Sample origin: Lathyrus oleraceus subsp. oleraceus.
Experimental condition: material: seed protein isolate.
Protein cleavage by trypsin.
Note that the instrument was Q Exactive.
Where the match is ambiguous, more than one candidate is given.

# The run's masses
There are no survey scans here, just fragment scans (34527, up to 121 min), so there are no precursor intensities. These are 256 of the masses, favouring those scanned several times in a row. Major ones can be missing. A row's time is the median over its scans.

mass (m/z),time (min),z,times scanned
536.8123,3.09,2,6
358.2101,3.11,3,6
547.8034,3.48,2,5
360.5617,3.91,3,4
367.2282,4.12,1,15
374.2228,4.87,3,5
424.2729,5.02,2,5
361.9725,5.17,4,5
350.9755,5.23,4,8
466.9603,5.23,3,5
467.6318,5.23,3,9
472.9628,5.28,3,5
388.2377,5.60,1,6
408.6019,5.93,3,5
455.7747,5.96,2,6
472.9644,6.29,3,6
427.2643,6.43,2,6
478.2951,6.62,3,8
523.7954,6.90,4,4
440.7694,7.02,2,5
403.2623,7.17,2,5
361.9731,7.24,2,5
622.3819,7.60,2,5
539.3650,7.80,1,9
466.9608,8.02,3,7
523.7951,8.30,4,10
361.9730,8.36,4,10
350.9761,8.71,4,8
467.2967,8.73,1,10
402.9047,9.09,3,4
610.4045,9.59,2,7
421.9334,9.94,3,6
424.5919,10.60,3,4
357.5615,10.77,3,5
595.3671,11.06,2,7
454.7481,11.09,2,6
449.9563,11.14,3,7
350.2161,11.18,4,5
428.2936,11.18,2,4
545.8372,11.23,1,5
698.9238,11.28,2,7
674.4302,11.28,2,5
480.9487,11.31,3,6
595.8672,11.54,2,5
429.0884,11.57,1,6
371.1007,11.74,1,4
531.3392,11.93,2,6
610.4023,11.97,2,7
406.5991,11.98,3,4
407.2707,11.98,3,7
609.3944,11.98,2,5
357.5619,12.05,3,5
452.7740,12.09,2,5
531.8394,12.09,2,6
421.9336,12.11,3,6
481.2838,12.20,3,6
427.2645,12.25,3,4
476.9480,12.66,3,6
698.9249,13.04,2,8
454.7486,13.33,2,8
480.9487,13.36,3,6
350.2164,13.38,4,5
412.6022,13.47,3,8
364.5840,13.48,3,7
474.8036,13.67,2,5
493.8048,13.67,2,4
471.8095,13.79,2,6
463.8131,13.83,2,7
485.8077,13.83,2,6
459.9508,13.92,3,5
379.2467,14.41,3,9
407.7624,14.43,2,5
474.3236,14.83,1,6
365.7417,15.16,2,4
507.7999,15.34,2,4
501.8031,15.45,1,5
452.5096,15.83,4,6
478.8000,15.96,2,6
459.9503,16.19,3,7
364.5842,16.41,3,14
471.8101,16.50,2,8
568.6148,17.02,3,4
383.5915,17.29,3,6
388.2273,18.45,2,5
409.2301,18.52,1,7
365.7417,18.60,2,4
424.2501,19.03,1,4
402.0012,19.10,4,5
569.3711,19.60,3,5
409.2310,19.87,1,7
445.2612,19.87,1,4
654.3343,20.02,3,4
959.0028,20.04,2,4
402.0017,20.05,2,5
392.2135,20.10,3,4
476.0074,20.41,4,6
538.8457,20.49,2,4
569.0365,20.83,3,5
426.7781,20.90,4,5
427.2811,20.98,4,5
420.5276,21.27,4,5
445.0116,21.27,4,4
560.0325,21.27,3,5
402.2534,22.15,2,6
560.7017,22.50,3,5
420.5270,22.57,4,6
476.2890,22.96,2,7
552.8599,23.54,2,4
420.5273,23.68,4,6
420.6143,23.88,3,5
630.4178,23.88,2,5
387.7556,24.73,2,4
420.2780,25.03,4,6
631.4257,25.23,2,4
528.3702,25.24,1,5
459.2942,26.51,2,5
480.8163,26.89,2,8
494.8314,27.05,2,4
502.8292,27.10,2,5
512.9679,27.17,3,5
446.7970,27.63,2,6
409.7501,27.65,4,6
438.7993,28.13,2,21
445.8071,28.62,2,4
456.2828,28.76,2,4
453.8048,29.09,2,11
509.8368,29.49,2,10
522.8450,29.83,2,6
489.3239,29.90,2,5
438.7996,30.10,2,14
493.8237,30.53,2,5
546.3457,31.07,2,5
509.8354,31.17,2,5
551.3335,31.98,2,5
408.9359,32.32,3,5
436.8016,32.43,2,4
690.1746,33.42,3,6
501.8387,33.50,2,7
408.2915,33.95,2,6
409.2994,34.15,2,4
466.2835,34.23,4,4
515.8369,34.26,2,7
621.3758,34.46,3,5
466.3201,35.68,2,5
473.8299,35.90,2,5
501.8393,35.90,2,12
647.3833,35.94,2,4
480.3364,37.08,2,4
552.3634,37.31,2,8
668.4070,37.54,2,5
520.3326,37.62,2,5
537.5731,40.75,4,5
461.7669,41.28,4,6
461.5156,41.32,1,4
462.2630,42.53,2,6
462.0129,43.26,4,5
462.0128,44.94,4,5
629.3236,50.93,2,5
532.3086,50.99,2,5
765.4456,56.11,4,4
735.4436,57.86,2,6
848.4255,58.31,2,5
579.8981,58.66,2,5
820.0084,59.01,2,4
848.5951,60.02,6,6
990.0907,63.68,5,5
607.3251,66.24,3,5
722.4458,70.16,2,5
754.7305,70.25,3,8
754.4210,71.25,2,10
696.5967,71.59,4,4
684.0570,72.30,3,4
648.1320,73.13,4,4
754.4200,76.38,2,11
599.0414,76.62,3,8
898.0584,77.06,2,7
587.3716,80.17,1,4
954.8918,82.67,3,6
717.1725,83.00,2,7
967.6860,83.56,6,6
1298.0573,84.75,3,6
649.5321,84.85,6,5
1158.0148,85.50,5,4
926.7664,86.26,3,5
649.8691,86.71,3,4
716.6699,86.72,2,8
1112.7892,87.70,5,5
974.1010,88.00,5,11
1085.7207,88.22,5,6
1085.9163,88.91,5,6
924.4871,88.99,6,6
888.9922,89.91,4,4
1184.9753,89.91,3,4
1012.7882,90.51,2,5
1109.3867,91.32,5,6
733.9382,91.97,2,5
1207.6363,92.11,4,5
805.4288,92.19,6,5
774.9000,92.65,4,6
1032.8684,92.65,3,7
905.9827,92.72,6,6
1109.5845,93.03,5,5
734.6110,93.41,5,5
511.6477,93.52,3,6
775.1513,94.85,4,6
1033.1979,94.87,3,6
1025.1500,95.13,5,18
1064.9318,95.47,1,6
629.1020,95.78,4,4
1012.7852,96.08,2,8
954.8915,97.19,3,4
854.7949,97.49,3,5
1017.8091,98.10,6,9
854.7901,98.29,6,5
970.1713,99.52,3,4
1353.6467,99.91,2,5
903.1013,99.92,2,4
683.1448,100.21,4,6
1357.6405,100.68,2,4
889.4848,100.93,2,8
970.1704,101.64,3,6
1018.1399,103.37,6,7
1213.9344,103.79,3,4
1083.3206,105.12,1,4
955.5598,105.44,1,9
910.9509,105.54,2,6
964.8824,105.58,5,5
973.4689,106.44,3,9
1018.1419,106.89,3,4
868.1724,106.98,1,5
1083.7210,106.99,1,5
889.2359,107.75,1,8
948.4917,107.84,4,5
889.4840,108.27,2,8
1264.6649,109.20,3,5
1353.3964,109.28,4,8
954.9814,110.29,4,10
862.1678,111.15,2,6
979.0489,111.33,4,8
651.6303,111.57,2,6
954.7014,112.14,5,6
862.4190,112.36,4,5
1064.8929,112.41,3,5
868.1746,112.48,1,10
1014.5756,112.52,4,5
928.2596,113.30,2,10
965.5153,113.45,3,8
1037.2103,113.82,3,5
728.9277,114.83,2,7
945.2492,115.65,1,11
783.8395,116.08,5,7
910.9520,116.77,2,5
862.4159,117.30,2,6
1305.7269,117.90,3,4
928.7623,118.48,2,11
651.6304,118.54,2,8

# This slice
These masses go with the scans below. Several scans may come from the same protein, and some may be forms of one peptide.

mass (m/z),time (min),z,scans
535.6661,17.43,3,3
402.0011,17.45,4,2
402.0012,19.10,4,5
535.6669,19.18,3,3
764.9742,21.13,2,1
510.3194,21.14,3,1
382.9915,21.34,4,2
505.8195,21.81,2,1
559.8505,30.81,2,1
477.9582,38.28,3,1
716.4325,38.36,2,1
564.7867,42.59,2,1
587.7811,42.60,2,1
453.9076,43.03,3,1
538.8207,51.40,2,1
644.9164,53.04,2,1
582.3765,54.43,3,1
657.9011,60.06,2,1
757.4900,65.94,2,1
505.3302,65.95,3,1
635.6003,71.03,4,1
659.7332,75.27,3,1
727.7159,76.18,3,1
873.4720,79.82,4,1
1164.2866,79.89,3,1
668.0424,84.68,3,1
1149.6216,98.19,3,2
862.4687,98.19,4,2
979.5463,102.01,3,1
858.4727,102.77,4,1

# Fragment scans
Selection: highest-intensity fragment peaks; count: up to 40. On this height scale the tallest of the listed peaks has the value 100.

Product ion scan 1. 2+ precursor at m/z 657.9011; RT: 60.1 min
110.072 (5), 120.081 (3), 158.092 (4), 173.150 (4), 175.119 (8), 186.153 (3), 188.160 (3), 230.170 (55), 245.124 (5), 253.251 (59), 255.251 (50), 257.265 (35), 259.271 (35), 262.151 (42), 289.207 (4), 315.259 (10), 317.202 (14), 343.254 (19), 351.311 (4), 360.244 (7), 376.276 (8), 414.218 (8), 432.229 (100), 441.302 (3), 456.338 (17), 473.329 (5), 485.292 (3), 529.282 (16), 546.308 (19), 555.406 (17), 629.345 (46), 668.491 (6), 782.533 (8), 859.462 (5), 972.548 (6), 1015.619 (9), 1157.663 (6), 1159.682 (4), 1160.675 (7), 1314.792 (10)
Labelled peaks:
m/z 175.119: y1
m/z 262.151: y2
m/z 859.462: y8
m/z 972.548: y9
m/z 343.254: b1
m/z 456.338: b2
m/z 555.406: b3
m/z 668.491: b4
m/z 782.533: b5
m/z 158.092: y1-NH3
m/z 245.124: y2-NH3
m/z 315.259: a1
m/z 1314.792: parent
m/z 230.170: whole tag
Potential peptides:
* [+229.1629]-LIVINVGDSR (confidence 99%)
From: protein-serine/threonine phosphatase (KIW84_072364, A0A9D4ZU94)

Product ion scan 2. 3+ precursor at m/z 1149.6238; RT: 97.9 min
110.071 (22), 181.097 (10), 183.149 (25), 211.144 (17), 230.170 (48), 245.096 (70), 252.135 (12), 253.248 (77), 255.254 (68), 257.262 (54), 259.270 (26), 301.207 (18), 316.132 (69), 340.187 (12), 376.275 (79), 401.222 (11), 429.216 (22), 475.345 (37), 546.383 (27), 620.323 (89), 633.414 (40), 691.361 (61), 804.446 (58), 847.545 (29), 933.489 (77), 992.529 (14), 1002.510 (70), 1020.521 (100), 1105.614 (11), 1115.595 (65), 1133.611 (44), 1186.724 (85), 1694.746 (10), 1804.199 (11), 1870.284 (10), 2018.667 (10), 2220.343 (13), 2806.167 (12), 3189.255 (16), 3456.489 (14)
Labelled peaks:
m/z 376.275: y1
m/z 475.345: y2
m/z 546.383: y3
m/z 633.414: y4
m/z 847.545: y6
m/z 1186.724: y9
m/z 301.207: b1
m/z 620.323: b4
m/z 691.361: b5
m/z 804.446: b6
m/z 933.489: b7
m/z 1020.521: b8
m/z 1133.611: b9
m/z 1002.510: b8-H2O
m/z 1115.595: b9-H2O
m/z 992.529: a8
m/z 1105.614: a9
m/z 183.149: internal IP-CO
m/z 211.144: internal IP
m/z 245.096: internal PM[+15.9949]
m/z 316.132: internal PM[+15.9949]A
m/z 340.187: internal PIE
m/z 429.216: internal IPM[+15.9949]A
m/z 230.170: whole tag
Potential peptides:
* [+229.1629]-AFGDALESIPM[+15.9949]ALAENSGLQPIETLSAVK[+229.1629] (confidence 90%)
From: T-complex protein 1 subunit epsilon (KIW84_052782, A0A9D4WQZ2)

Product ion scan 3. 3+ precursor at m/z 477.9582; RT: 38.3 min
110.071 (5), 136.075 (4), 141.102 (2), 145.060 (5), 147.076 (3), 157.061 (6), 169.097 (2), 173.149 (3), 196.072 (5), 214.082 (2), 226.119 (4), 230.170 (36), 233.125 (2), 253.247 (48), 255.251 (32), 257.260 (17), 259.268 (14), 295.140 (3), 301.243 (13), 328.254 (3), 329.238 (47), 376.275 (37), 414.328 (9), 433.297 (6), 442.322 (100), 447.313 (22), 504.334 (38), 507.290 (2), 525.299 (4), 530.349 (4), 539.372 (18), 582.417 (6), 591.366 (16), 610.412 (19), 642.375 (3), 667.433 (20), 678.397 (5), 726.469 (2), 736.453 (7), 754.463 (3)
Labelled peaks:
m/z 376.275: y1
m/z 447.313: y2
m/z 504.334: y3
m/z 591.366: y4
m/z 678.397: y5
m/z 329.238: b1
m/z 442.322: b2
m/z 539.372: b3
m/z 610.412: b4
m/z 667.433: b5
m/z 754.463: b6
m/z 736.453: b6-H2O
m/z 301.243: a1
m/z 414.328: a2
m/z 582.417: a4
m/z 726.469: a6
m/z 141.102: internal PA-CO
m/z 145.060: internal GS
m/z 169.097: internal PA
m/z 226.119: internal PAG
m/z 230.170: whole tag
Potential peptides:
* [+229.1629]-VIPAGSSSGAK[+229.1629] (confidence 99%)
From: Small ribosomal subunit protein uS17 (KIW84_041186, A0A9D4X9J8)

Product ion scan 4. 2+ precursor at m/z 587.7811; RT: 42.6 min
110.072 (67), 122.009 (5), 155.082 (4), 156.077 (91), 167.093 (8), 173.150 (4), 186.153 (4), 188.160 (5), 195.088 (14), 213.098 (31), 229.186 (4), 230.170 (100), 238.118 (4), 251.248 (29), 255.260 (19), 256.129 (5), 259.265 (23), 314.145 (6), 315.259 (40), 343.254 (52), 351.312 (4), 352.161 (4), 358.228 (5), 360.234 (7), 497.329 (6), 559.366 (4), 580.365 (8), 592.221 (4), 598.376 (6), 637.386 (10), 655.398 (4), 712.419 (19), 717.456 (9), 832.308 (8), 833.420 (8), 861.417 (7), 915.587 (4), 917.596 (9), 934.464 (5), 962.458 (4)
Labelled peaks:
m/z 156.077: y1
m/z 213.098: y2
m/z 314.145: y3
m/z 832.308: y9
m/z 343.254: b1
m/z 497.329: b3
m/z 598.376: b4
m/z 655.398: b5
m/z 712.419: b6
m/z 861.417: b7
m/z 962.458: b8
m/z 195.088: y2-H2O
m/z 580.365: b4-H2O
m/z 637.386: b5-H2O
m/z 315.259: a1
m/z 833.420: a7
m/z 934.464: a8
m/z 155.082: internal PG
m/z 238.118: internal PGT-H2O
m/z 256.129: internal PGT
m/z 110.072: imm H
m/z 230.170: whole tag
Potential peptides:
* [+229.1629]-LPGTGGC[+45.9877]TGH (confidence 90%)
From: Dehydrin 2 (Dhn2, O04117) (or a close relative)

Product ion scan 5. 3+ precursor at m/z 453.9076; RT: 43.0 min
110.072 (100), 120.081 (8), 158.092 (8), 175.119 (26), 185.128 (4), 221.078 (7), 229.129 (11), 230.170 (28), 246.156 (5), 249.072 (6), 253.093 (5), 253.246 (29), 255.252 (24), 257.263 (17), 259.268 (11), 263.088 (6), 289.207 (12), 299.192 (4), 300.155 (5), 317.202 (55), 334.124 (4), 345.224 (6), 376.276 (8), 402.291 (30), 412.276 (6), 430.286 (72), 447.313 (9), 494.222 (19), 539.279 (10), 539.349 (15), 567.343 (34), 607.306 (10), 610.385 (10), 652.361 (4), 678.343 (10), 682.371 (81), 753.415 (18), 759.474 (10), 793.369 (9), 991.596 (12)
Labelled peaks:
m/z 175.119: y1
m/z 246.156: y2
m/z 345.224: y3
m/z 494.222: y4
m/z 607.306: y5
m/z 678.343: y6
m/z 793.369: y7
m/z 317.202: b1
m/z 430.286: b2
m/z 567.343: b3
m/z 682.371: b4
m/z 753.415: b5
m/z 158.092: y1-NH3
m/z 229.129: y2-NH3
m/z 412.276: b2-H2O
m/z 289.207: a1
m/z 402.291: a2
m/z 539.349: a3
m/z 185.128: internal AL
m/z 221.078: internal C[+45.9877]V-CO
m/z 249.072: internal C[+45.9877]V
m/z 253.093: internal HD
m/z 263.088: internal LC[+45.9877]
m/z 300.155: internal DAL
m/z 334.124: internal ALC[+45.9877]
m/z 110.072: imm H
m/z 230.170: whole tag
Potential peptides:
* [+229.1629]-SIHDALC[+45.9877]VAR (confidence 90%)
From: T-complex protein 1 subunit epsilon (KIW84_052782, A0A9D4WQZ2)

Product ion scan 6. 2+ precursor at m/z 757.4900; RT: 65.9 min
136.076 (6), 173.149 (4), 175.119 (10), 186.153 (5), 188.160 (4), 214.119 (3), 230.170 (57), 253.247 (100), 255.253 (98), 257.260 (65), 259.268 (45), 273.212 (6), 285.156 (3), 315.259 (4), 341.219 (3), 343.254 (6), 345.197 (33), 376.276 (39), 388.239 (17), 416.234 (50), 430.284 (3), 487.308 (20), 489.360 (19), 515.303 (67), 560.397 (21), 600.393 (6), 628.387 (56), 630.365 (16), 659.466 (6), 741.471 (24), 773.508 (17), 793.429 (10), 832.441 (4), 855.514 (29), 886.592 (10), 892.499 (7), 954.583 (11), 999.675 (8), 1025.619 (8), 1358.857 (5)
Labelled peaks:
m/z 376.276: y1
m/z 489.360: y2
m/z 560.397: y3
m/z 659.466: y4
m/z 773.508: y5
m/z 886.592: y6
m/z 999.675: y7
m/z 345.197: b1
m/z 416.234: b2
m/z 515.303: b3
m/z 628.387: b4
m/z 741.471: b5
m/z 855.514: b6
m/z 954.583: b7
m/z 1025.619: b8
m/z 388.239: a2
m/z 487.308: a3
m/z 600.393: a4
m/z 214.119: internal NV
m/z 285.156: internal NVA
m/z 341.219: internal LIN
m/z 230.170: whole tag
Potential peptides:
* [+229.1629]-DAVLINVAIK[+229.1629] (confidence 99%)
From: Annexin (KIW84_056064, A0A9D4WX61)

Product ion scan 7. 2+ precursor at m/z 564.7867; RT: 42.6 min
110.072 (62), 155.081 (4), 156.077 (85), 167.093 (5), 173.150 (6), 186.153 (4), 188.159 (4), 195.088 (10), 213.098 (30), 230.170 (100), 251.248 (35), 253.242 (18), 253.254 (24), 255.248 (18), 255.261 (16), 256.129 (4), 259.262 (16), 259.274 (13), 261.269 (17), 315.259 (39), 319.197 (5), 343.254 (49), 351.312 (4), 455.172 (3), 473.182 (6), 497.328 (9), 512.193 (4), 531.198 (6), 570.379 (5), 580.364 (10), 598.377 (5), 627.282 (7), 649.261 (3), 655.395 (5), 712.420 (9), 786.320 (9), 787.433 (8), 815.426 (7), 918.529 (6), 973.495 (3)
Relative to scan 4, the neutral mass is about 45.99 Da lighter. Recurring here: that scan's b1, b3, b4, b5, b6, y1 and y2. Moved by the same mass: scan 4's b7 to 815.426, y9 to 786.320.
Labelled peaks:
m/z 156.077: y1
m/z 213.098: y2
m/z 531.198: y6
m/z 786.320: y9
m/z 343.254: b1
m/z 497.328: b3
m/z 598.377: b4
m/z 655.395: b5
m/z 712.420: b6
m/z 815.426: b7
m/z 973.495: b9
m/z 195.088: y2-H2O
m/z 580.364: b4-H2O
m/z 315.259: a1
m/z 570.379: a4
m/z 787.433: a7
m/z 155.081: internal PG
m/z 256.129: internal PGT
m/z 473.182: internal PGTGGC
m/z 110.072: imm H
m/z 230.170: whole tag
Potential peptides:
* [+229.1629]-LPGTGGCTGH (confidence 90%)
From: Dehydrin 2 (Dhn2, O04117) (or a close relative)

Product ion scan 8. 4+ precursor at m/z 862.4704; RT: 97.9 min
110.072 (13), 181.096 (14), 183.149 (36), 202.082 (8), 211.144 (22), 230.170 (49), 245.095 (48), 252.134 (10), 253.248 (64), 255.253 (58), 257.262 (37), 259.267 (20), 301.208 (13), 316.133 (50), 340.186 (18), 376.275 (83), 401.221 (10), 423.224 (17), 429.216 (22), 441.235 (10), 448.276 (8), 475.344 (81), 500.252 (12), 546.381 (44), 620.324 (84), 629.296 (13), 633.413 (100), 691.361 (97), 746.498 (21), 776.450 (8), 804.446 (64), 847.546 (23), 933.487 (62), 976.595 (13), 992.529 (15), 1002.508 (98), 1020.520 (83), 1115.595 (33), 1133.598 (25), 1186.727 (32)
The same neutral mass as scan 2, in a different charge state and at about the same time. Shared peaks include scan 2's b8, b9, y1, y2, y3, y4, y6 and y9.
Labelled peaks:
m/z 376.275: y1
m/z 475.344: y2
m/z 546.381: y3
m/z 633.413: y4
m/z 746.498: y5
m/z 847.546: y6
m/z 976.595: y7
m/z 1186.727: y9
m/z 301.208: b1
m/z 448.276: b2
m/z 620.324: b4
m/z 691.361: b5
m/z 804.446: b6
m/z 933.487: b7
m/z 1020.520: b8
m/z 1133.598: b9
m/z 1002.508: b8-H2O
m/z 1115.595: b9-H2O
m/z 776.450: a6
m/z 992.529: a8
m/z 183.149: internal IP-CO
m/z 202.082: internal NS
m/z 211.144: internal IP
m/z 245.095: internal PM[+15.9949]
m/z 316.133: internal PM[+15.9949]A
m/z 340.186: internal PIE
m/z 429.216: internal IPM[+15.9949]A
m/z 441.235: internal PIET
m/z 500.252: internal PM[+15.9949]ALA
m/z 629.296: internal PM[+15.9949]ALAE
m/z 230.170: whole tag
Potential peptides:
* [+229.1629]-AFGDALESIPM[+15.9949]ALAENSGLQPIETLSAVK[+229.1629] (confidence 99%)
From: T-complex protein 1 subunit epsilon (KIW84_052782, A0A9D4WQZ2)

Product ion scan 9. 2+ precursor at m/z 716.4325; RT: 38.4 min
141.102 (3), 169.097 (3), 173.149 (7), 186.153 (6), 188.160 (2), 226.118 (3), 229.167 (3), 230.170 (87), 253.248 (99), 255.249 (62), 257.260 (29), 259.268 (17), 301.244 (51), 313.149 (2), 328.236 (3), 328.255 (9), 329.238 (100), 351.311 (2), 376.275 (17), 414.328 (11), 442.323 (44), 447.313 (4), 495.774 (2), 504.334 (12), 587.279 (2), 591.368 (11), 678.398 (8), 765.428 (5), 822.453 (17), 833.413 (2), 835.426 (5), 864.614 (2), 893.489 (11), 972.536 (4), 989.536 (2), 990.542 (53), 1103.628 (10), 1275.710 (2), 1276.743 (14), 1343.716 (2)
The same neutral mass as scan 3, in a different charge state and at about the same time. Shared peaks include scan 3's b1, b2, y1, y2, y3, y4 and y5.
Labelled peaks:
m/z 376.275: y1
m/z 447.313: y2
m/z 504.334: y3
m/z 591.368: y4
m/z 678.398: y5
m/z 765.428: y6
m/z 822.453: y7
m/z 893.489: y8
m/z 990.542: y9
m/z 495.774: y9++
m/z 1103.628: y10
m/z 329.238: b1
m/z 442.323: b2
m/z 972.536: y9-H2O
m/z 301.244: a1
m/z 414.328: a2
m/z 141.102: internal PA-CO
m/z 169.097: internal PA
m/z 226.118: internal PAG
m/z 313.149: internal PAGS
m/z 230.170: whole tag
Potential peptides:
* [+229.1629]-VIPAGSSSGAK[+229.1629] (confidence 99%)
From: Small ribosomal subunit protein uS17 (KIW84_041186, A0A9D4X9J8)

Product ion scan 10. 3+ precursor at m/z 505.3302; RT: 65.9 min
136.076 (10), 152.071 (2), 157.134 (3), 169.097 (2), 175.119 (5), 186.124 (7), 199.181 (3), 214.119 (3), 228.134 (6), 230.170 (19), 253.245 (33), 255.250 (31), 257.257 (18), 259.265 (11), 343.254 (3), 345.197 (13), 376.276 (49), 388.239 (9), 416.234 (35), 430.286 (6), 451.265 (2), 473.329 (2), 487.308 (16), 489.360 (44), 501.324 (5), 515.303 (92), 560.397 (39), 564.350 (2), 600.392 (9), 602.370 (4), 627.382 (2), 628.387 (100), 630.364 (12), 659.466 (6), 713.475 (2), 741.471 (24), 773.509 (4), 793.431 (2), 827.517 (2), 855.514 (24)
The same neutral mass as scan 6, at another charge and at about the same time. Shared peaks include that scan's b4, b5, b6, y1, y2, y3, y4 and y5.
Labelled peaks:
m/z 376.276: y1
m/z 489.360: y2
m/z 560.397: y3
m/z 659.466: y4
m/z 773.509: y5
m/z 345.197: b1
m/z 416.234: b2
m/z 515.303: b3
m/z 628.387: b4
m/z 741.471: b5
m/z 855.514: b6
m/z 388.239: a2
m/z 487.308: a3
m/z 600.392: a4
m/z 713.475: a5
m/z 827.517: a6
m/z 186.124: internal NV-CO
m/z 214.119: internal NV
m/z 228.134: internal IN
m/z 230.170: whole tag
Potential peptides:
* [+229.1629]-DAVLINVAIK[+229.1629] (confidence 99%)
From: Annexin (KIW84_056064, A0A9D4WX61)

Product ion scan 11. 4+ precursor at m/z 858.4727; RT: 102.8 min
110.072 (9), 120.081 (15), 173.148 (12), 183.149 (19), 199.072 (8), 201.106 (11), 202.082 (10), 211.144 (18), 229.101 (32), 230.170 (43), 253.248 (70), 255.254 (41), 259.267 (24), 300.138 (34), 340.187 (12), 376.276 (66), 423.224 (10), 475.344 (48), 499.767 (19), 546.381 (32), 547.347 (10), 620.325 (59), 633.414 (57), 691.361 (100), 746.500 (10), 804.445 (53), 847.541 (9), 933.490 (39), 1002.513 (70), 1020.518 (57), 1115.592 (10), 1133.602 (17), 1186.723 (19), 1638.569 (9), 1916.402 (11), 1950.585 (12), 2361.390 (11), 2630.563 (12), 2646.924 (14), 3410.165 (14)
Compared with scan 2, this peptide measures about 15.99 Da lighter. Recurring here: scan 2's b8, b9, y1, y2, y3, y4, y6 and y9.
Labelled peaks:
m/z 376.276: y1
m/z 475.344: y2
m/z 546.381: y3
m/z 633.414: y4
m/z 746.500: y5
m/z 847.541: y6
m/z 1186.723: y9
m/z 620.325: b4
m/z 691.361: b5
m/z 804.445: b6
m/z 933.490: b7
m/z 1020.518: b8
m/z 1133.602: b9
m/z 1002.513: b8-H2O
m/z 1115.592: b9-H2O
m/z 183.149: internal IP-CO
m/z 201.106: internal PM-CO
m/z 202.082: internal NS
m/z 211.144: internal IP
m/z 229.101: internal PM
m/z 300.138: internal PMA
m/z 340.187: internal PIE
m/z 120.081: imm F
m/z 230.170: whole tag
Potential peptides:
* [+229.1629]-AFGDALESIPMALAENSGLQPIETLSAVK[+229.1629] (confidence 90%)
From: T-complex protein 1 subunit epsilon (KIW84_052782, A0A9D4WQZ2)

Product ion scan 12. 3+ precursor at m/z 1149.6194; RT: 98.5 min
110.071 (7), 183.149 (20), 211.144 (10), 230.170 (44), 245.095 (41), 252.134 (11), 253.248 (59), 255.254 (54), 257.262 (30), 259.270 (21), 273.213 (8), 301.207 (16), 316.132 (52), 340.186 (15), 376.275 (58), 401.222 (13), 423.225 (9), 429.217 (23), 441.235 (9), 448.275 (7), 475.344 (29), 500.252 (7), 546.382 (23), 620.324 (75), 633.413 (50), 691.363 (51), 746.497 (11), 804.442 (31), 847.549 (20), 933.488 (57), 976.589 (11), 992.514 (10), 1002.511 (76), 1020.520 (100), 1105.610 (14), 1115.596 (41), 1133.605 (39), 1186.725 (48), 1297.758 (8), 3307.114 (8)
The same precursor as scan 2. Recurring here: scan 2's b8, b9, y1, y2, y3, y4, y6 and y9.
Labelled peaks:
m/z 376.275: y1
m/z 475.344: y2
m/z 546.382: y3
m/z 633.413: y4
m/z 746.497: y5
m/z 847.549: y6
m/z 976.589: y7
m/z 1186.725: y9
m/z 301.207: b1
m/z 448.275: b2
m/z 620.324: b4
m/z 691.363: b5
m/z 804.442: b6
m/z 933.488: b7
m/z 1020.520: b8
m/z 1133.605: b9
m/z 1297.758: y10-NH3
m/z 1002.511: b8-H2O
m/z 1115.596: b9-H2O
m/z 273.213: a1
m/z 1105.610: a9
m/z 183.149: internal IP-CO
m/z 211.144: internal IP
m/z 245.095: internal PM[+15.9949]
m/z 316.132: internal PM[+15.9949]A
m/z 340.186: internal PIE
m/z 429.217: internal IPM[+15.9949]A
m/z 441.235: internal PIET
m/z 500.252: internal PM[+15.9949]ALA
m/z 230.170: whole tag
Potential peptides:
* [+229.1629]-AFGDALESIPM[+15.9949]ALAENSGLQPIETLSAVK[+229.1629] (confidence 99%)
From: T-complex protein 1 subunit epsilon (KIW84_052782, A0A9D4WQZ2)

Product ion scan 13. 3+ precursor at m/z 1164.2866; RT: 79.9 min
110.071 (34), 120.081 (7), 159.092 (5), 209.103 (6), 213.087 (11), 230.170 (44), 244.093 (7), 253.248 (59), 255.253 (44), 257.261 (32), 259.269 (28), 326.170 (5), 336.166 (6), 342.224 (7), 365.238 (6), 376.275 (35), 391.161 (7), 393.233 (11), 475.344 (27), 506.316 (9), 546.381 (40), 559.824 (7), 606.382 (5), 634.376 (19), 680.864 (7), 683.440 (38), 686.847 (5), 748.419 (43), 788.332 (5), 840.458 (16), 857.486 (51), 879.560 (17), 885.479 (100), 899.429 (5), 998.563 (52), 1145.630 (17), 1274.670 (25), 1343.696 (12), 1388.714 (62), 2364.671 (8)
Labelled peaks:
m/z 376.275: y1
m/z 475.344: y2
m/z 546.381: y3
m/z 683.440: y4
m/z 342.224: y4++
m/z 879.560: y6
m/z 393.233: b1
m/z 506.316: b2
m/z 634.376: b3
m/z 748.419: b4
m/z 885.479: b5
m/z 998.563: b6
m/z 1145.630: b7
m/z 1274.670: b8
m/z 1388.714: b9
m/z 365.238: a1
m/z 606.382: a3
m/z 857.486: a5
m/z 209.103: internal HA
m/z 213.087: internal PD
m/z 244.093: internal EN
m/z 326.170: internal PDL
m/z 391.161: internal FEN
m/z 110.071: imm H
m/z 120.081: imm F
m/z 159.092: imm W
m/z 230.170: whole tag
Potential peptides:
* [+229.1629]-YLQNHLFENILNEPDLWENPVHAVK[+229.1629] (confidence 99%)
From: protein-serine/threonine phosphatase (KIW84_072364, A0A9D4ZU94)

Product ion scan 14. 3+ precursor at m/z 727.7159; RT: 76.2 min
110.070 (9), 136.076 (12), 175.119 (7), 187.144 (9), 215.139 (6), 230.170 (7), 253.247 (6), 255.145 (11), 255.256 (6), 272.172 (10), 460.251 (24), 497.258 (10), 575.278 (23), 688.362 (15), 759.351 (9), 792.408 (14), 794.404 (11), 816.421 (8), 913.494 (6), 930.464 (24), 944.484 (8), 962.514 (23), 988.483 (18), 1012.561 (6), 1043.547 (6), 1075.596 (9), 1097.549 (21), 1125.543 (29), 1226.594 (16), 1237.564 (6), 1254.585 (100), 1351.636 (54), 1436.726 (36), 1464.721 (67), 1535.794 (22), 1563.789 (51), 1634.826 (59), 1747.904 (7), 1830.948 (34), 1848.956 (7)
Labelled peaks:
m/z 175.119: y1
m/z 497.258: y5
m/z 759.351: y7
m/z 792.408: b5
m/z 962.514: b7
m/z 1075.596: b8
m/z 110.070: imm H
m/z 136.076: imm Y
m/z 230.170: whole tag
Potential peptides:
* [+229.1629]-LNGYDLGLYAIFDGHAGR (confidence 90%)
From: protein-serine/threonine phosphatase (KIW84_072364, A0A9D4ZU94)

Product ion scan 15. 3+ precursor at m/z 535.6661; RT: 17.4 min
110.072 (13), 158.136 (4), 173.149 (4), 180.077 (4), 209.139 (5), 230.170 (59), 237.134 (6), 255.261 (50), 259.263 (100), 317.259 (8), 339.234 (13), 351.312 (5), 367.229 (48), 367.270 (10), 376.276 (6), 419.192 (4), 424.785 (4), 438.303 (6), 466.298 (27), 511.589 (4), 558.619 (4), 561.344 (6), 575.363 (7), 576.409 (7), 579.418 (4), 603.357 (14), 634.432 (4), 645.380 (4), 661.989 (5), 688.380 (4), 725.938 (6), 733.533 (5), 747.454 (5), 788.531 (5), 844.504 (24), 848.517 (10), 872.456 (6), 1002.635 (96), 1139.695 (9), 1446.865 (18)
Labelled peaks:
m/z 376.276: y1
m/z 733.533: y2
m/z 367.270: y2++
m/z 424.785: y3++
m/z 1002.635: y5
m/z 1139.695: y6
m/z 367.229: b1
m/z 466.298: b2
m/z 603.357: b3
m/z 872.456: b6
m/z 561.344: y6-H2O++
m/z 339.234: a1
m/z 438.303: a2
m/z 575.363: a3
m/z 209.139: internal VH-CO
m/z 237.134: internal VH
m/z 110.072: imm H
m/z 230.170: whole tag
Potential peptides:
* [+229.1629]-HVHPGDK[+229.1629]K[+229.1629] (confidence 99%)
From: Dehydrin 2 (Dhn2, O04117)

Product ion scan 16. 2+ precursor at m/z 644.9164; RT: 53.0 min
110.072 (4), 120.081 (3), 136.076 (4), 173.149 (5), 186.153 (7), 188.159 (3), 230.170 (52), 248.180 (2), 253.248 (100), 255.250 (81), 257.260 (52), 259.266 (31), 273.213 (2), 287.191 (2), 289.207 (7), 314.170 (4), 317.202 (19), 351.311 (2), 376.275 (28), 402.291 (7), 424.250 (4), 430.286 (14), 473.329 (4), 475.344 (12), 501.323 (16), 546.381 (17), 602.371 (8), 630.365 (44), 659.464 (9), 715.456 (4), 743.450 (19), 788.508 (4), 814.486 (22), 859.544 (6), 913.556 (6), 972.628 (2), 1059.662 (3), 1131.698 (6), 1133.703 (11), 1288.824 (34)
Labelled peaks:
m/z 376.275: y1
m/z 475.344: y2
m/z 546.381: y3
m/z 659.464: y4
m/z 788.508: y5
m/z 859.544: y6
m/z 972.628: y7
m/z 317.202: b1
m/z 430.286: b2
m/z 501.323: b3
m/z 630.365: b4
m/z 743.450: b5
m/z 814.486: b6
m/z 913.556: b7
m/z 289.207: a1
m/z 402.291: a2
m/z 473.329: a3
m/z 602.371: a4
m/z 715.456: a5
m/z 1288.824: parent
m/z 314.170: internal LAE
m/z 230.170: whole tag
Potential peptides:
* [+229.1629]-SLAEIAVK[+229.1629] (confidence 99%)
From: T-complex protein 1 subunit epsilon (KIW84_052782, A0A9D4WQZ2)

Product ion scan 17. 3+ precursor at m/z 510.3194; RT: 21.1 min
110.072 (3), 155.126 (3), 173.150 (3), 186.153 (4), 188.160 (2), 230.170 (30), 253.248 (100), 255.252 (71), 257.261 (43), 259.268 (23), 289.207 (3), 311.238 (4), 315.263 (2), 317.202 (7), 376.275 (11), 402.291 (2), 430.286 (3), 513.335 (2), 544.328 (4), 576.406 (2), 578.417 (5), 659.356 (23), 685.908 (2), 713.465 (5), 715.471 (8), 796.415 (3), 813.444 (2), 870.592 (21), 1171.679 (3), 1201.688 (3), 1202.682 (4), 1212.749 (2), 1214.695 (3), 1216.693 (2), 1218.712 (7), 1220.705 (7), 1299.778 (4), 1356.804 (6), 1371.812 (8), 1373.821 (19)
Labelled peaks:
m/z 376.275: y1
m/z 870.592: y3
m/z 1212.749: y6
m/z 317.202: b1
m/z 430.286: b2
m/z 544.328: b3
m/z 659.356: b4
m/z 796.415: b5
m/z 289.207: a1
m/z 402.291: a2
m/z 110.072: imm H
m/z 230.170: whole tag
Potential peptides:
* [+229.1629]-SINDHK[+229.1629]K[+229.1629] (confidence 99%)
From: Annexin (KIW84_056064, A0A9D4WX61)

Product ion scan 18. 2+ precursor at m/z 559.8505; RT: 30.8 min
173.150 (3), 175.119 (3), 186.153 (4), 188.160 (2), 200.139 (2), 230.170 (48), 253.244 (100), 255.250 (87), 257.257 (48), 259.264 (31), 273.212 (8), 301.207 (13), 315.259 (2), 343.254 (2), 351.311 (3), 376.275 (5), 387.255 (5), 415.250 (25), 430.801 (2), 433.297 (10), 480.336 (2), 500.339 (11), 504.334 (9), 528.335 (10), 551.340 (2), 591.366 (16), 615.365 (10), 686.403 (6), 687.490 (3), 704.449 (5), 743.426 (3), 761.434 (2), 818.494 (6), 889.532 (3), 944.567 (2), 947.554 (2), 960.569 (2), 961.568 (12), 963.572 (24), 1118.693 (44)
Labelled peaks:
m/z 376.275: y1
m/z 433.297: y2
m/z 504.334: y3
m/z 591.366: y4
m/z 704.449: y5
m/z 818.494: y6
m/z 301.207: b1
m/z 415.250: b2
m/z 528.335: b3
m/z 615.365: b4
m/z 686.403: b5
m/z 743.426: b6
m/z 273.212: a1
m/z 387.255: a2
m/z 500.339: a3
m/z 551.340: parent-NH3++
m/z 1118.693: parent
m/z 230.170: whole tag
Potential peptides:
* [+229.1629]-ANISAGK[+229.1629] (confidence 99%)
From: T-complex protein 1 subunit epsilon (KIW84_052782, A0A9D4WQZ2)

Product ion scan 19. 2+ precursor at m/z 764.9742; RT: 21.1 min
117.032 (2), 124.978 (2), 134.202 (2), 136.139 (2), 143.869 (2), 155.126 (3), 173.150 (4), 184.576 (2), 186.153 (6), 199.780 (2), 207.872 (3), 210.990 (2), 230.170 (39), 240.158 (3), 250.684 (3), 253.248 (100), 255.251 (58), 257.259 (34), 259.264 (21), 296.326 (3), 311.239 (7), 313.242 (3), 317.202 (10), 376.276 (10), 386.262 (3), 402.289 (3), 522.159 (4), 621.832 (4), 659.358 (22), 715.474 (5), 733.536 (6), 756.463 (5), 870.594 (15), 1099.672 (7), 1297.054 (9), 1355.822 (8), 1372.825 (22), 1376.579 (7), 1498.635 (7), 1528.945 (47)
Same neutral mass as scan 17, at another charge and at about the same time. Shared peaks include that scan's b1, b4, y1 and y3.
Labelled peaks:
m/z 376.276: y1
m/z 733.536: y2
m/z 870.594: y3
m/z 1099.672: y5
m/z 317.202: b1
m/z 659.358: b4
m/z 402.289: a2
m/z 756.463: parent-NH3++
m/z 1528.945: parent
m/z 230.170: whole tag
Potential peptides:
* [+229.1629]-SINDHK[+229.1629]K[+229.1629] (confidence 98%)
From: Annexin (KIW84_056064, A0A9D4WX61)

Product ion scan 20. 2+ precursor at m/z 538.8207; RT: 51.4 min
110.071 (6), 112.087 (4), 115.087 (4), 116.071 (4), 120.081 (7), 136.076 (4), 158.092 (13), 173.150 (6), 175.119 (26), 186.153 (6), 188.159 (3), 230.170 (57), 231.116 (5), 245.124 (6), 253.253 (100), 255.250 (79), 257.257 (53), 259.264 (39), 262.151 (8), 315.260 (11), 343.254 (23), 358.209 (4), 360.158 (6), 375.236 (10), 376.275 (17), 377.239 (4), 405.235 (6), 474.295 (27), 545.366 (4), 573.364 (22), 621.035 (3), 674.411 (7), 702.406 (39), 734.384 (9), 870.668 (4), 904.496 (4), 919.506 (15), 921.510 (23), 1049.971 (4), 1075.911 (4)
Labelled peaks:
m/z 175.119: y1
m/z 262.151: y2
m/z 375.236: y3
m/z 734.384: y6
m/z 343.254: b1
m/z 474.295: b2
m/z 573.364: b3
m/z 702.406: b4
m/z 158.092: y1-NH3
m/z 245.124: y2-NH3
m/z 358.209: y3-NH3
m/z 315.260: a1
m/z 545.366: a3
m/z 674.411: a4
m/z 360.158: internal MVE
m/z 112.087: imm R-NH3
m/z 230.170: whole tag
Potential peptides:
* [+229.1629]-LMVELSR (confidence 99%)
From: T-complex protein 1 subunit epsilon (KIW84_052782, A0A9D4WQZ2)

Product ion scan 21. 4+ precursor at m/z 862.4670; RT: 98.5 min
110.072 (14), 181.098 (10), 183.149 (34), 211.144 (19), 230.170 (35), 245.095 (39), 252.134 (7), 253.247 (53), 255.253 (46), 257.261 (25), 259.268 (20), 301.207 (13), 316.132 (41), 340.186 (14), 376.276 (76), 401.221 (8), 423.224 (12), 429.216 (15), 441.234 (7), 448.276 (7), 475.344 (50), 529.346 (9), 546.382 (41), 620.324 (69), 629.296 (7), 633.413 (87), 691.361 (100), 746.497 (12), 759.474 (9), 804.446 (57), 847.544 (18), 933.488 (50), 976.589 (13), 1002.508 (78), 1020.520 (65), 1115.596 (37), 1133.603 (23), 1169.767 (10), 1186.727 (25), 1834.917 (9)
Same neutral mass as scan 12, in a different charge state and at about the same time. The peaks in common include that scan's y1, y2, y3, y4, y5, y6, y7 and y9.
Labelled peaks:
m/z 376.276: y1
m/z 475.344: y2
m/z 546.382: y3
m/z 633.413: y4
m/z 746.497: y5
m/z 847.544: y6
m/z 976.589: y7
m/z 1186.727: y9
m/z 301.207: b1
m/z 448.276: b2
m/z 620.324: b4
m/z 691.361: b5
m/z 804.446: b6
m/z 933.488: b7
m/z 1020.520: b8
m/z 1133.603: b9
m/z 1002.508: b8-H2O
m/z 1115.596: b9-H2O
m/z 183.149: internal IP-CO
m/z 211.144: internal IP
m/z 245.095: internal PM[+15.9949]
m/z 316.132: internal PM[+15.9949]A
m/z 340.186: internal PIE
m/z 429.216: internal IPM[+15.9949]A
m/z 441.234: internal PIET
m/z 629.296: internal PM[+15.9949]ALAE
m/z 230.170: whole tag
Potential peptides:
* [+229.1629]-AFGDALESIPM[+15.9949]ALAENSGLQPIETLSAVK[+229.1629] (confidence 99%)
From: T-complex protein 1 subunit epsilon (KIW84_052782, A0A9D4WQZ2)

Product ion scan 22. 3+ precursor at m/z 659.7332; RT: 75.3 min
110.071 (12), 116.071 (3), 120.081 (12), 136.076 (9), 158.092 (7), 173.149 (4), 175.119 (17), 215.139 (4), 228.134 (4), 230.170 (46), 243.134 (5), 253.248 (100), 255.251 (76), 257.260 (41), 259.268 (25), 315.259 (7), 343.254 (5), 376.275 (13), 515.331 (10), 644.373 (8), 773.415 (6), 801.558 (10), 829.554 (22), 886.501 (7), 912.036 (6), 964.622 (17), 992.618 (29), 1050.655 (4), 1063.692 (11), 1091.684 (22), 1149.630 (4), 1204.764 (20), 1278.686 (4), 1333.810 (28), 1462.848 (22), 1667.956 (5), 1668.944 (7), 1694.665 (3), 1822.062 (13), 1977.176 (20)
Labelled peaks:
m/z 175.119: y1
m/z 515.331: y4
m/z 644.373: y5
m/z 773.415: y6
m/z 886.501: y7
m/z 343.254: b1
m/z 829.554: b3
m/z 992.618: b4
m/z 1091.684: b5
m/z 1204.764: b6
m/z 1333.810: b7
m/z 1462.848: b8
m/z 158.092: y1-NH3
m/z 315.259: a1
m/z 801.558: a3
m/z 964.622: a4
m/z 1063.692: a5
m/z 1977.176: parent
m/z 136.076: imm Y
m/z 230.170: whole tag
Potential peptides:
* [+229.1629]-LK[+229.1629]EYVLEELNIR (confidence 99%)
From: isoleucine--tRNA ligase (KIW84_073892, A0A9D4VQP5)

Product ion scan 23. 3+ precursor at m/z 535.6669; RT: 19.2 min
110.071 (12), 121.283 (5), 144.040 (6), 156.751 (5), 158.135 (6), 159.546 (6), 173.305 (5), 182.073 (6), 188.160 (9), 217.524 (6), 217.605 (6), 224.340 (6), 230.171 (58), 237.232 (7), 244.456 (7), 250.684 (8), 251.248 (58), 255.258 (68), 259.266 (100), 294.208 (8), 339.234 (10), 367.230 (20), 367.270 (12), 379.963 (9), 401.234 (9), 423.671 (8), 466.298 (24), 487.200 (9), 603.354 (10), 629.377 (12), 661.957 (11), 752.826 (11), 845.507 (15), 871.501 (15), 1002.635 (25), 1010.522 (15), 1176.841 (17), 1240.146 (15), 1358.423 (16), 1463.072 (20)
The same precursor as scan 15, but 2 min later. The peaks in common include that scan's b1, b2, b3, y2++ and y5.
Labelled peaks:
m/z 367.270: y2++
m/z 1002.635: y5
m/z 367.230: b1
m/z 466.298: b2
m/z 603.354: b3
m/z 339.234: a1
m/z 110.071: imm H
m/z 230.171: whole tag
Potential peptides:
* [+229.1629]-HVHPGDK[+229.1629]K[+229.1629] (confidence 95%)
From: Dehydrin 2 (Dhn2, O04117)

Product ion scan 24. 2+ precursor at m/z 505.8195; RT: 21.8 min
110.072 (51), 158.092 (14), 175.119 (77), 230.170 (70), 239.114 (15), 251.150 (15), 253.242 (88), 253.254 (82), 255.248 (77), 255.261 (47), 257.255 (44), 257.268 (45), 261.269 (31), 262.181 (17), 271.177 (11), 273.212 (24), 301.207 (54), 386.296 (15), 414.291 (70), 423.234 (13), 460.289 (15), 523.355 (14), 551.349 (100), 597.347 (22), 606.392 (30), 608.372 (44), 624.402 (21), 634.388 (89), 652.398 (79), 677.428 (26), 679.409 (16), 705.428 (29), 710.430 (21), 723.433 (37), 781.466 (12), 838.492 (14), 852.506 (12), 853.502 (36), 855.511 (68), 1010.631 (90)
Labelled peaks:
m/z 175.119: y1
m/z 460.289: y4
m/z 597.347: y5
m/z 710.430: y6
m/z 301.207: b1
m/z 414.291: b2
m/z 551.349: b3
m/z 652.398: b4
m/z 723.433: b5
m/z 158.092: y1-NH3
m/z 271.177: y2-NH3
m/z 634.388: b4-H2O
m/z 705.428: b5-H2O
m/z 273.212: a1
m/z 386.296: a2
m/z 523.355: a3
m/z 624.402: a4
m/z 1010.631: parent
m/z 239.114: internal HT
m/z 251.150: internal LH
m/z 423.234: internal LHTA
m/z 110.072: imm H
m/z 230.170: whole tag
Potential peptides:
* [+229.1629]-ALHTAIR (confidence 99%)
From: Annexin (KIW84_056064, A0A9D4WX61)

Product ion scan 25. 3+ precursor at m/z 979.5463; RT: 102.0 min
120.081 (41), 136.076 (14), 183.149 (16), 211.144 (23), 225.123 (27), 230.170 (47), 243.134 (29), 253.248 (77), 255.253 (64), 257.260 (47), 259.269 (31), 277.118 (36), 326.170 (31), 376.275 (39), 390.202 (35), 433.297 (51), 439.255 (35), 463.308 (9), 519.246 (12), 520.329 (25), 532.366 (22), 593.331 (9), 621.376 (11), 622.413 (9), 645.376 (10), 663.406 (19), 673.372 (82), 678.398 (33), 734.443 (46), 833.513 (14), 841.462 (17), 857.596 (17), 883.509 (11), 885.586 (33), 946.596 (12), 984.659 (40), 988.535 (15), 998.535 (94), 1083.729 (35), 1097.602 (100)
Labelled peaks:
m/z 376.275: y1
m/z 463.308: y2
m/z 520.329: y3
m/z 621.376: y4
m/z 678.398: y5
m/z 841.462: y6
m/z 988.535: y7
m/z 673.372: b4
m/z 883.509: b6
m/z 998.535: b7
m/z 1097.602: b8
m/z 645.376: a4
m/z 326.170: internal PID
m/z 439.255: internal PLLD
m/z 120.081: imm F
m/z 136.076: imm Y
m/z 230.170: whole tag
Potential peptides:
* [+229.1629]-DLSQPIDVPLLDATVAAFYGTGSK[+229.1629] (confidence 90%)
From: Exportin-1 (KIW84_073852, A0A9D4VSI0)

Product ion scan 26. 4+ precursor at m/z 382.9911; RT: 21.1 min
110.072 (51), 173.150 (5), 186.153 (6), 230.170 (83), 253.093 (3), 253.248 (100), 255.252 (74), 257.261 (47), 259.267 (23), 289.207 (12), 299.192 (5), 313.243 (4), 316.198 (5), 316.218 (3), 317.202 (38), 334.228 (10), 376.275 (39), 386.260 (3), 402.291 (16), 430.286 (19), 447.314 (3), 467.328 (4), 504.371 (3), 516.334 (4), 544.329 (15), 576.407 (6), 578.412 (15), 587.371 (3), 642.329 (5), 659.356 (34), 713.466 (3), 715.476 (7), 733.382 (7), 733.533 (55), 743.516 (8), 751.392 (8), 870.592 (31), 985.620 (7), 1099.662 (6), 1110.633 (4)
The same neutral mass as scan 17, in a different charge state and at about the same time. The peaks in common include that scan's b1, b2, b3, b4, y1 and y3.
Labelled peaks:
m/z 376.275: y1
m/z 733.533: y2
m/z 870.592: y3
m/z 985.620: y4
m/z 1099.662: y5
m/z 317.202: b1
m/z 430.286: b2
m/z 544.329: b3
m/z 659.356: b4
m/z 642.329: b4-NH3
m/z 289.207: a1
m/z 402.291: a2
m/z 516.334: a3
m/z 253.093: internal DH
m/z 110.072: imm H
m/z 230.170: whole tag
Potential peptides:
* [+229.1629]-SINDHK[+229.1629]K[+229.1629] (confidence 99%)
From: Annexin (KIW84_056064, A0A9D4WX61)

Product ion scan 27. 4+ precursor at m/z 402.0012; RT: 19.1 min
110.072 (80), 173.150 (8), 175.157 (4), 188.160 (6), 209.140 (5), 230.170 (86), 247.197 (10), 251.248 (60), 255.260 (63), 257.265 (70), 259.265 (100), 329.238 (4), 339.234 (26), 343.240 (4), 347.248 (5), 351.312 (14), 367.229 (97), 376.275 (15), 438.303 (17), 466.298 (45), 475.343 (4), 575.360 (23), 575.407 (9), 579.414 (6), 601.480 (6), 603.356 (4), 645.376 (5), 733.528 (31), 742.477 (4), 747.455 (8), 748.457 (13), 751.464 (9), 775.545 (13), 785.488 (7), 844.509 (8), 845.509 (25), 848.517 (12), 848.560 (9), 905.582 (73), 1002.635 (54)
The same neutral mass as scan 15, at another charge, but 2 min later. Shared peaks include scan 15's b1, b2, b3, y1, y2 and y5.
Labelled peaks:
m/z 376.275: y1
m/z 733.528: y2
m/z 848.560: y3
m/z 905.582: y4
m/z 1002.635: y5
m/z 367.229: b1
m/z 466.298: b2
m/z 603.356: b3
m/z 339.234: a1
m/z 438.303: a2
m/z 575.360: a3
m/z 110.072: imm H
m/z 230.170: whole tag
Potential peptides:
* [+229.1629]-HVHPGDK[+229.1629]K[+229.1629] (confidence 99%)
From: Dehydrin 2 (Dhn2, O04117)

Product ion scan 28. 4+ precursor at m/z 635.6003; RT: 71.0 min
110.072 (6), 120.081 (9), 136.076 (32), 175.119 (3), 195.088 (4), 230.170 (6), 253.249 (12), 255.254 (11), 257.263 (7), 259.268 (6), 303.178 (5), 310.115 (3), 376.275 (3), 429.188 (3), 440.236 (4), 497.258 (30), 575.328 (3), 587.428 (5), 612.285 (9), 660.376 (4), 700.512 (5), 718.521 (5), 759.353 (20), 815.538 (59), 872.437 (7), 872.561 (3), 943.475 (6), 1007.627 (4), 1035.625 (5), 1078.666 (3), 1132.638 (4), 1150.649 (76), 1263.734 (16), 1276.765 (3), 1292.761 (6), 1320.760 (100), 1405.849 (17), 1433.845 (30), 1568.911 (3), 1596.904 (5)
Relative to scan 14, this peptide measures about 358.25 Da heavier. The peaks in common include that scan's y1, y5 and y7. Moved by the same mass: scan 14's b5 to 1150.649 (b6 here), b7 to 1320.760 (b8 here), b8 to 1433.845 (b9 here).
Labelled peaks:
m/z 175.119: y1
m/z 303.178: y3
m/z 440.236: y4
m/z 497.258: y5
m/z 612.285: y6
m/z 759.353: y7
m/z 872.437: y8
m/z 943.475: y9
m/z 587.428: b1
m/z 700.512: b2
m/z 815.538: b3
m/z 872.561: b4
m/z 1035.625: b5
m/z 1150.649: b6
m/z 1263.734: b7
m/z 1320.760: b8
m/z 1433.845: b9
m/z 1596.904: b10
m/z 1132.638: b6-H2O
m/z 1007.627: a5
m/z 1292.761: a8
m/z 1405.849: a9
m/z 1568.911: a10
m/z 195.088: internal GH
m/z 310.115: internal DGH
m/z 110.072: imm H
m/z 120.081: imm F
m/z 136.076: imm Y
m/z 230.170: whole tag
Potential peptides:
* [+229.1629]-K[+229.1629]LN[+0.9840]GYDLGLYAIFDGHAGR (confidence 99%)
From: protein-serine/threonine phosphatase (KIW84_072364, A0A9D4ZU94)

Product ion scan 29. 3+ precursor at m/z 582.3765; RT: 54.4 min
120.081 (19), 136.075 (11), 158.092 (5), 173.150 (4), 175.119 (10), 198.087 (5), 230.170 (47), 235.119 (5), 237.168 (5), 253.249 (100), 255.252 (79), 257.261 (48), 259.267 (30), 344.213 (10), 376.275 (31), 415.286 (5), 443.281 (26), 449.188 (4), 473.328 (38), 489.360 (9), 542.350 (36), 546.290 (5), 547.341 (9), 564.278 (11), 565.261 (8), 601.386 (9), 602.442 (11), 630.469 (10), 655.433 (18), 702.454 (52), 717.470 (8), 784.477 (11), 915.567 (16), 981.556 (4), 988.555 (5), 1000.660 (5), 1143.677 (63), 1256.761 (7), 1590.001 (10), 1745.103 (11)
Labelled peaks:
m/z 376.275: y1
m/z 489.360: y2
m/z 602.442: y3
m/z 717.470: y4
m/z 702.454: b2
m/z 915.567: b4
m/z 1143.677: b6
m/z 1256.761: b7
m/z 1745.103: parent
m/z 230.170: whole tag
Potential peptides:
* [+229.1629]-K[+229.1629]DVNLDLIK[+229.1629] (confidence 99%)
From: T-complex protein 1 subunit epsilon (KIW84_052782, A0A9D4WQZ2)

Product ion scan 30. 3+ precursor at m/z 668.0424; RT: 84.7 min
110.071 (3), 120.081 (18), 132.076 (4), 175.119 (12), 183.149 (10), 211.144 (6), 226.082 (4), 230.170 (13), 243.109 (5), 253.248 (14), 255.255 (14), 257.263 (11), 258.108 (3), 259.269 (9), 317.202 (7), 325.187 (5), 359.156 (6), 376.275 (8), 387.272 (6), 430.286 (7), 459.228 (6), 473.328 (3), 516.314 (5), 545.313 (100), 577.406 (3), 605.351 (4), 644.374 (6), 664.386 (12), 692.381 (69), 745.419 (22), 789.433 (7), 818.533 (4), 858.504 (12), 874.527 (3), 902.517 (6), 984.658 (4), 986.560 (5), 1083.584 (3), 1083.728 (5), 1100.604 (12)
Labelled peaks:
m/z 175.119: y1
m/z 387.272: y3
m/z 516.314: y4
m/z 644.374: y5
m/z 745.419: y6
m/z 858.504: y7
m/z 986.560: y8
m/z 1100.604: y9
m/z 317.202: b1
m/z 430.286: b2
m/z 545.313: b3
m/z 692.381: b4
m/z 789.433: b5
m/z 902.517: b6
m/z 1083.584: y9-NH3
m/z 664.386: a4
m/z 874.527: a6
m/z 183.149: internal PI-CO
m/z 211.144: internal PI
m/z 243.109: internal NQ
m/z 258.108: internal QE
m/z 325.187: internal PIN
m/z 359.156: internal TQE
m/z 120.081: imm F
m/z 230.170: whole tag
Potential peptides:
* [+229.1629]-SLDFPINQLTQEVLR (confidence 99%)
From: Anamorsin homolog (KIW84_073998, A0A9D4ZWA8)

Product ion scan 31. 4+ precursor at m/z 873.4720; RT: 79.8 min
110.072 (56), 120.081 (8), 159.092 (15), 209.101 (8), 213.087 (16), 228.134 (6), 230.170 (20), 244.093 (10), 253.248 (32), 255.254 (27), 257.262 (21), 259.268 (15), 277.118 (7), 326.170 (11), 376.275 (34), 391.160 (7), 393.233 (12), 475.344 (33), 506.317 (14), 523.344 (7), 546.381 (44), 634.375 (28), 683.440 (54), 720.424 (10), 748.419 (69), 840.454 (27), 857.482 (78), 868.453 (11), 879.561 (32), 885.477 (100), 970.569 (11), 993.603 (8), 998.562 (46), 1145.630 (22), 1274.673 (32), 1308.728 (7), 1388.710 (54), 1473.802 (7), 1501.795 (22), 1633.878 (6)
Same neutral mass as scan 13, at another charge and at about the same time. The peaks in common include that scan's b7, b8, b9, y1, y2, y3, y4 and y6.
Labelled peaks:
m/z 376.275: y1
m/z 475.344: y2
m/z 546.381: y3
m/z 683.440: y4
m/z 879.561: y6
m/z 993.603: y7
m/z 1308.728: y9
m/z 1633.878: y12
m/z 393.233: b1
m/z 506.317: b2
m/z 634.375: b3
m/z 748.419: b4
m/z 885.477: b5
m/z 998.562: b6
m/z 1145.630: b7
m/z 1274.673: b8
m/z 1388.710: b9
m/z 1501.795: b10
m/z 868.453: b5-NH3
m/z 720.424: a4
m/z 857.482: a5
m/z 970.569: a6
m/z 1473.802: a10
m/z 209.101: internal HA
m/z 213.087: internal PD
m/z 228.134: internal NI
m/z 244.093: internal EN
m/z 277.118: internal FE
m/z 326.170: internal PDL
m/z 391.160: internal FEN
m/z 110.072: imm H
m/z 120.081: imm F
m/z 159.092: imm W
m/z 230.170: whole tag
Potential peptides:
* [+229.1629]-YLQNHLFENILNEPDLWENPVHAVK[+229.1629] (confidence 99%)
From: protein-serine/threonine phosphatase (KIW84_072364, A0A9D4ZU94)

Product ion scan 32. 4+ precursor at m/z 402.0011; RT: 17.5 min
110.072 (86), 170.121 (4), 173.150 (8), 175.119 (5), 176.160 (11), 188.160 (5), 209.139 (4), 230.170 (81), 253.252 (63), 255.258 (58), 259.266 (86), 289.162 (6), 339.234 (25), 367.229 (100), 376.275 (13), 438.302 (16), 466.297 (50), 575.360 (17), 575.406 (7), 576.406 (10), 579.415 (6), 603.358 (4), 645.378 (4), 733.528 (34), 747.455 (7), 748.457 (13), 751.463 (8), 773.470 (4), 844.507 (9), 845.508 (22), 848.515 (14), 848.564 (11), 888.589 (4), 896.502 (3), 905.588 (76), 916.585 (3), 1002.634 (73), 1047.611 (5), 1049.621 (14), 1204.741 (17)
The same precursor as scan 27, but 2 min earlier. Shared peaks include that scan's b1, b2, b3, y1, y2, y3, y4 and y5.
Labelled peaks:
m/z 376.275: y1
m/z 733.528: y2
m/z 848.564: y3
m/z 905.588: y4
m/z 1002.634: y5
m/z 367.229: b1
m/z 466.297: b2
m/z 603.358: b3
m/z 339.234: a1
m/z 438.302: a2
m/z 575.360: a3
m/z 110.072: imm H
m/z 230.170: whole tag
Potential peptides:
* [+229.1629]-HVHPGDK[+229.1629]K[+229.1629] (confidence 99%)
From: Dehydrin 2 (Dhn2, O04117)

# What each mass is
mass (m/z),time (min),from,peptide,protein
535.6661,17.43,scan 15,[+229.1629]-HVHPGDK[+229.1629]K[+229.1629],Dhn2
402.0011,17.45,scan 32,[+229.1629]-HVHPGDK[+229.1629]K[+229.1629],Dhn2
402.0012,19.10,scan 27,[+229.1629]-HVHPGDK[+229.1629]K[+229.1629],Dhn2
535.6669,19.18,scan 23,[+229.1629]-HVHPGDK[+229.1629]K[+229.1629],Dhn2
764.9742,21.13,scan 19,[+229.1629]-SINDHK[+229.1629]K[+229.1629],Annexin (A0A9D4WX61)
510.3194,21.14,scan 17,[+229.1629]-SINDHK[+229.1629]K[+229.1629],Annexin (A0A9D4WX61)
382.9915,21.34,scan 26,[+229.1629]-SINDHK[+229.1629]K[+229.1629],Annexin (A0A9D4WX61)
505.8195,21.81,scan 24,[+229.1629]-ALHTAIR,Annexin (A0A9D4WX61)
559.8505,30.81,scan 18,[+229.1629]-ANISAGK[+229.1629],T-complex protein 1 subunit epsilon (A0A9D4WQZ2)
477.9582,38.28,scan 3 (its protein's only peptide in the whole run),[+229.1629]-VIPAGSSSGAK[+229.1629],Small ribosomal subunit protein uS17 (A0A9D4X9J8) (rests on one peptide)
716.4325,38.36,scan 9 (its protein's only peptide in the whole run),[+229.1629]-VIPAGSSSGAK[+229.1629],Small ribosomal subunit protein uS17 (A0A9D4X9J8) (rests on one peptide)
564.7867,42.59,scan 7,[+229.1629]-LPGTGGCTGH,Dhn2 (or a close relative)
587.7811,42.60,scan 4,[+229.1629]-LPGTGGC[+45.9877]TGH,Dhn2 (or a close relative)
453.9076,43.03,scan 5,[+229.1629]-SIHDALC[+45.9877]VAR,T-complex protein 1 subunit epsilon (A0A9D4WQZ2)
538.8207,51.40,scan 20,[+229.1629]-LMVELSR,T-complex protein 1 subunit epsilon (A0A9D4WQZ2)
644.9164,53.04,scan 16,[+229.1629]-SLAEIAVK[+229.1629],T-complex protein 1 subunit epsilon (A0A9D4WQZ2)
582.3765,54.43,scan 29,[+229.1629]-K[+229.1629]DVNLDLIK[+229.1629],T-complex protein 1 subunit epsilon (A0A9D4WQZ2)
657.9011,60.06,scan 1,[+229.1629]-LIVINVGDSR,protein-serine/threonine phosphatase (A0A9D4ZU94)
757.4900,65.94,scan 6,[+229.1629]-DAVLINVAIK[+229.1629],Annexin (A0A9D4WX61)
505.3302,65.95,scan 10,[+229.1629]-DAVLINVAIK[+229.1629],Annexin (A0A9D4WX61)
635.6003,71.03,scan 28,[+229.1629]-K[+229.1629]LN[+0.9840]GYDLGLYAIFDGHAGR,protein-serine/threonine phosphatase (A0A9D4ZU94)
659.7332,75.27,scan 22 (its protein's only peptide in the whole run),[+229.1629]-LK[+229.1629]EYVLEELNIR,isoleucine--tRNA ligase (A0A9D4VQP5) (rests on one peptide)
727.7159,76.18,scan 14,[+229.1629]-LNGYDLGLYAIFDGHAGR,protein-serine/threonine phosphatase (A0A9D4ZU94)
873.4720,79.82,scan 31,[+229.1629]-YLQNHLFENILNEPDLWENPVHAVK[+229.1629],protein-serine/threonine phosphatase (A0A9D4ZU94)
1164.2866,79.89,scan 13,[+229.1629]-YLQNHLFENILNEPDLWENPVHAVK[+229.1629],protein-serine/threonine phosphatase (A0A9D4ZU94)
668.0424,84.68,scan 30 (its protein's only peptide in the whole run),[+229.1629]-SLDFPINQLTQEVLR,Anamorsin homolog (A0A9D4ZWA8) (rests on one peptide)
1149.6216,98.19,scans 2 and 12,[+229.1629]-AFGDALESIPM[+15.9949]ALAENSGLQPIETLSAVK[+229.1629],T-complex protein 1 subunit epsilon (A0A9D4WQZ2)
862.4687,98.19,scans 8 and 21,[+229.1629]-AFGDALESIPM[+15.9949]ALAENSGLQPIETLSAVK[+229.1629],T-complex protein 1 subunit epsilon (A0A9D4WQZ2)
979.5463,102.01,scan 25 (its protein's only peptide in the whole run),[+229.1629]-DLSQPIDVPLLDATVAAFYGTGSK[+229.1629],Exportin-1 (A0A9D4VSI0) (rests on one peptide)
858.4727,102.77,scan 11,[+229.1629]-AFGDALESIPMALAENSGLQPIETLSAVK[+229.1629],T-complex protein 1 subunit epsilon (A0A9D4WQZ2)

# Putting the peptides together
- Scans 1, 13, 14, 28 and 31: 4 peptides of protein-serine/threonine phosphatase (KIW84_072364, A0A9D4ZU94). These scans cover residues 98-116, 121-145 and 179-188 of its 320 residues.
- Scans 2, 5, 8, 11, 12, 16, 18, 20, 21 and 29: 6 peptides of T-complex protein 1 subunit epsilon (KIW84_052782, A0A9D4WQZ2). These scans cover residues 32-38, 86-92, 180-187, 198-206, 397-406 and 446-474 of its 535 residues.
- Scans 4, 7, 15, 23, 27 and 32: 2 peptides of Dehydrin 2 (Dhn2, O04117). These scans cover residues 172-179 and 246-255 of its 255 residues. 1 of the peptides could also come from a close relative.
- Scans 6, 10, 17, 19, 24 and 26: 3 peptides of Annexin (KIW84_056064, A0A9D4WX61). These scans cover residues 87-96 and 231-244 of its 315 residues.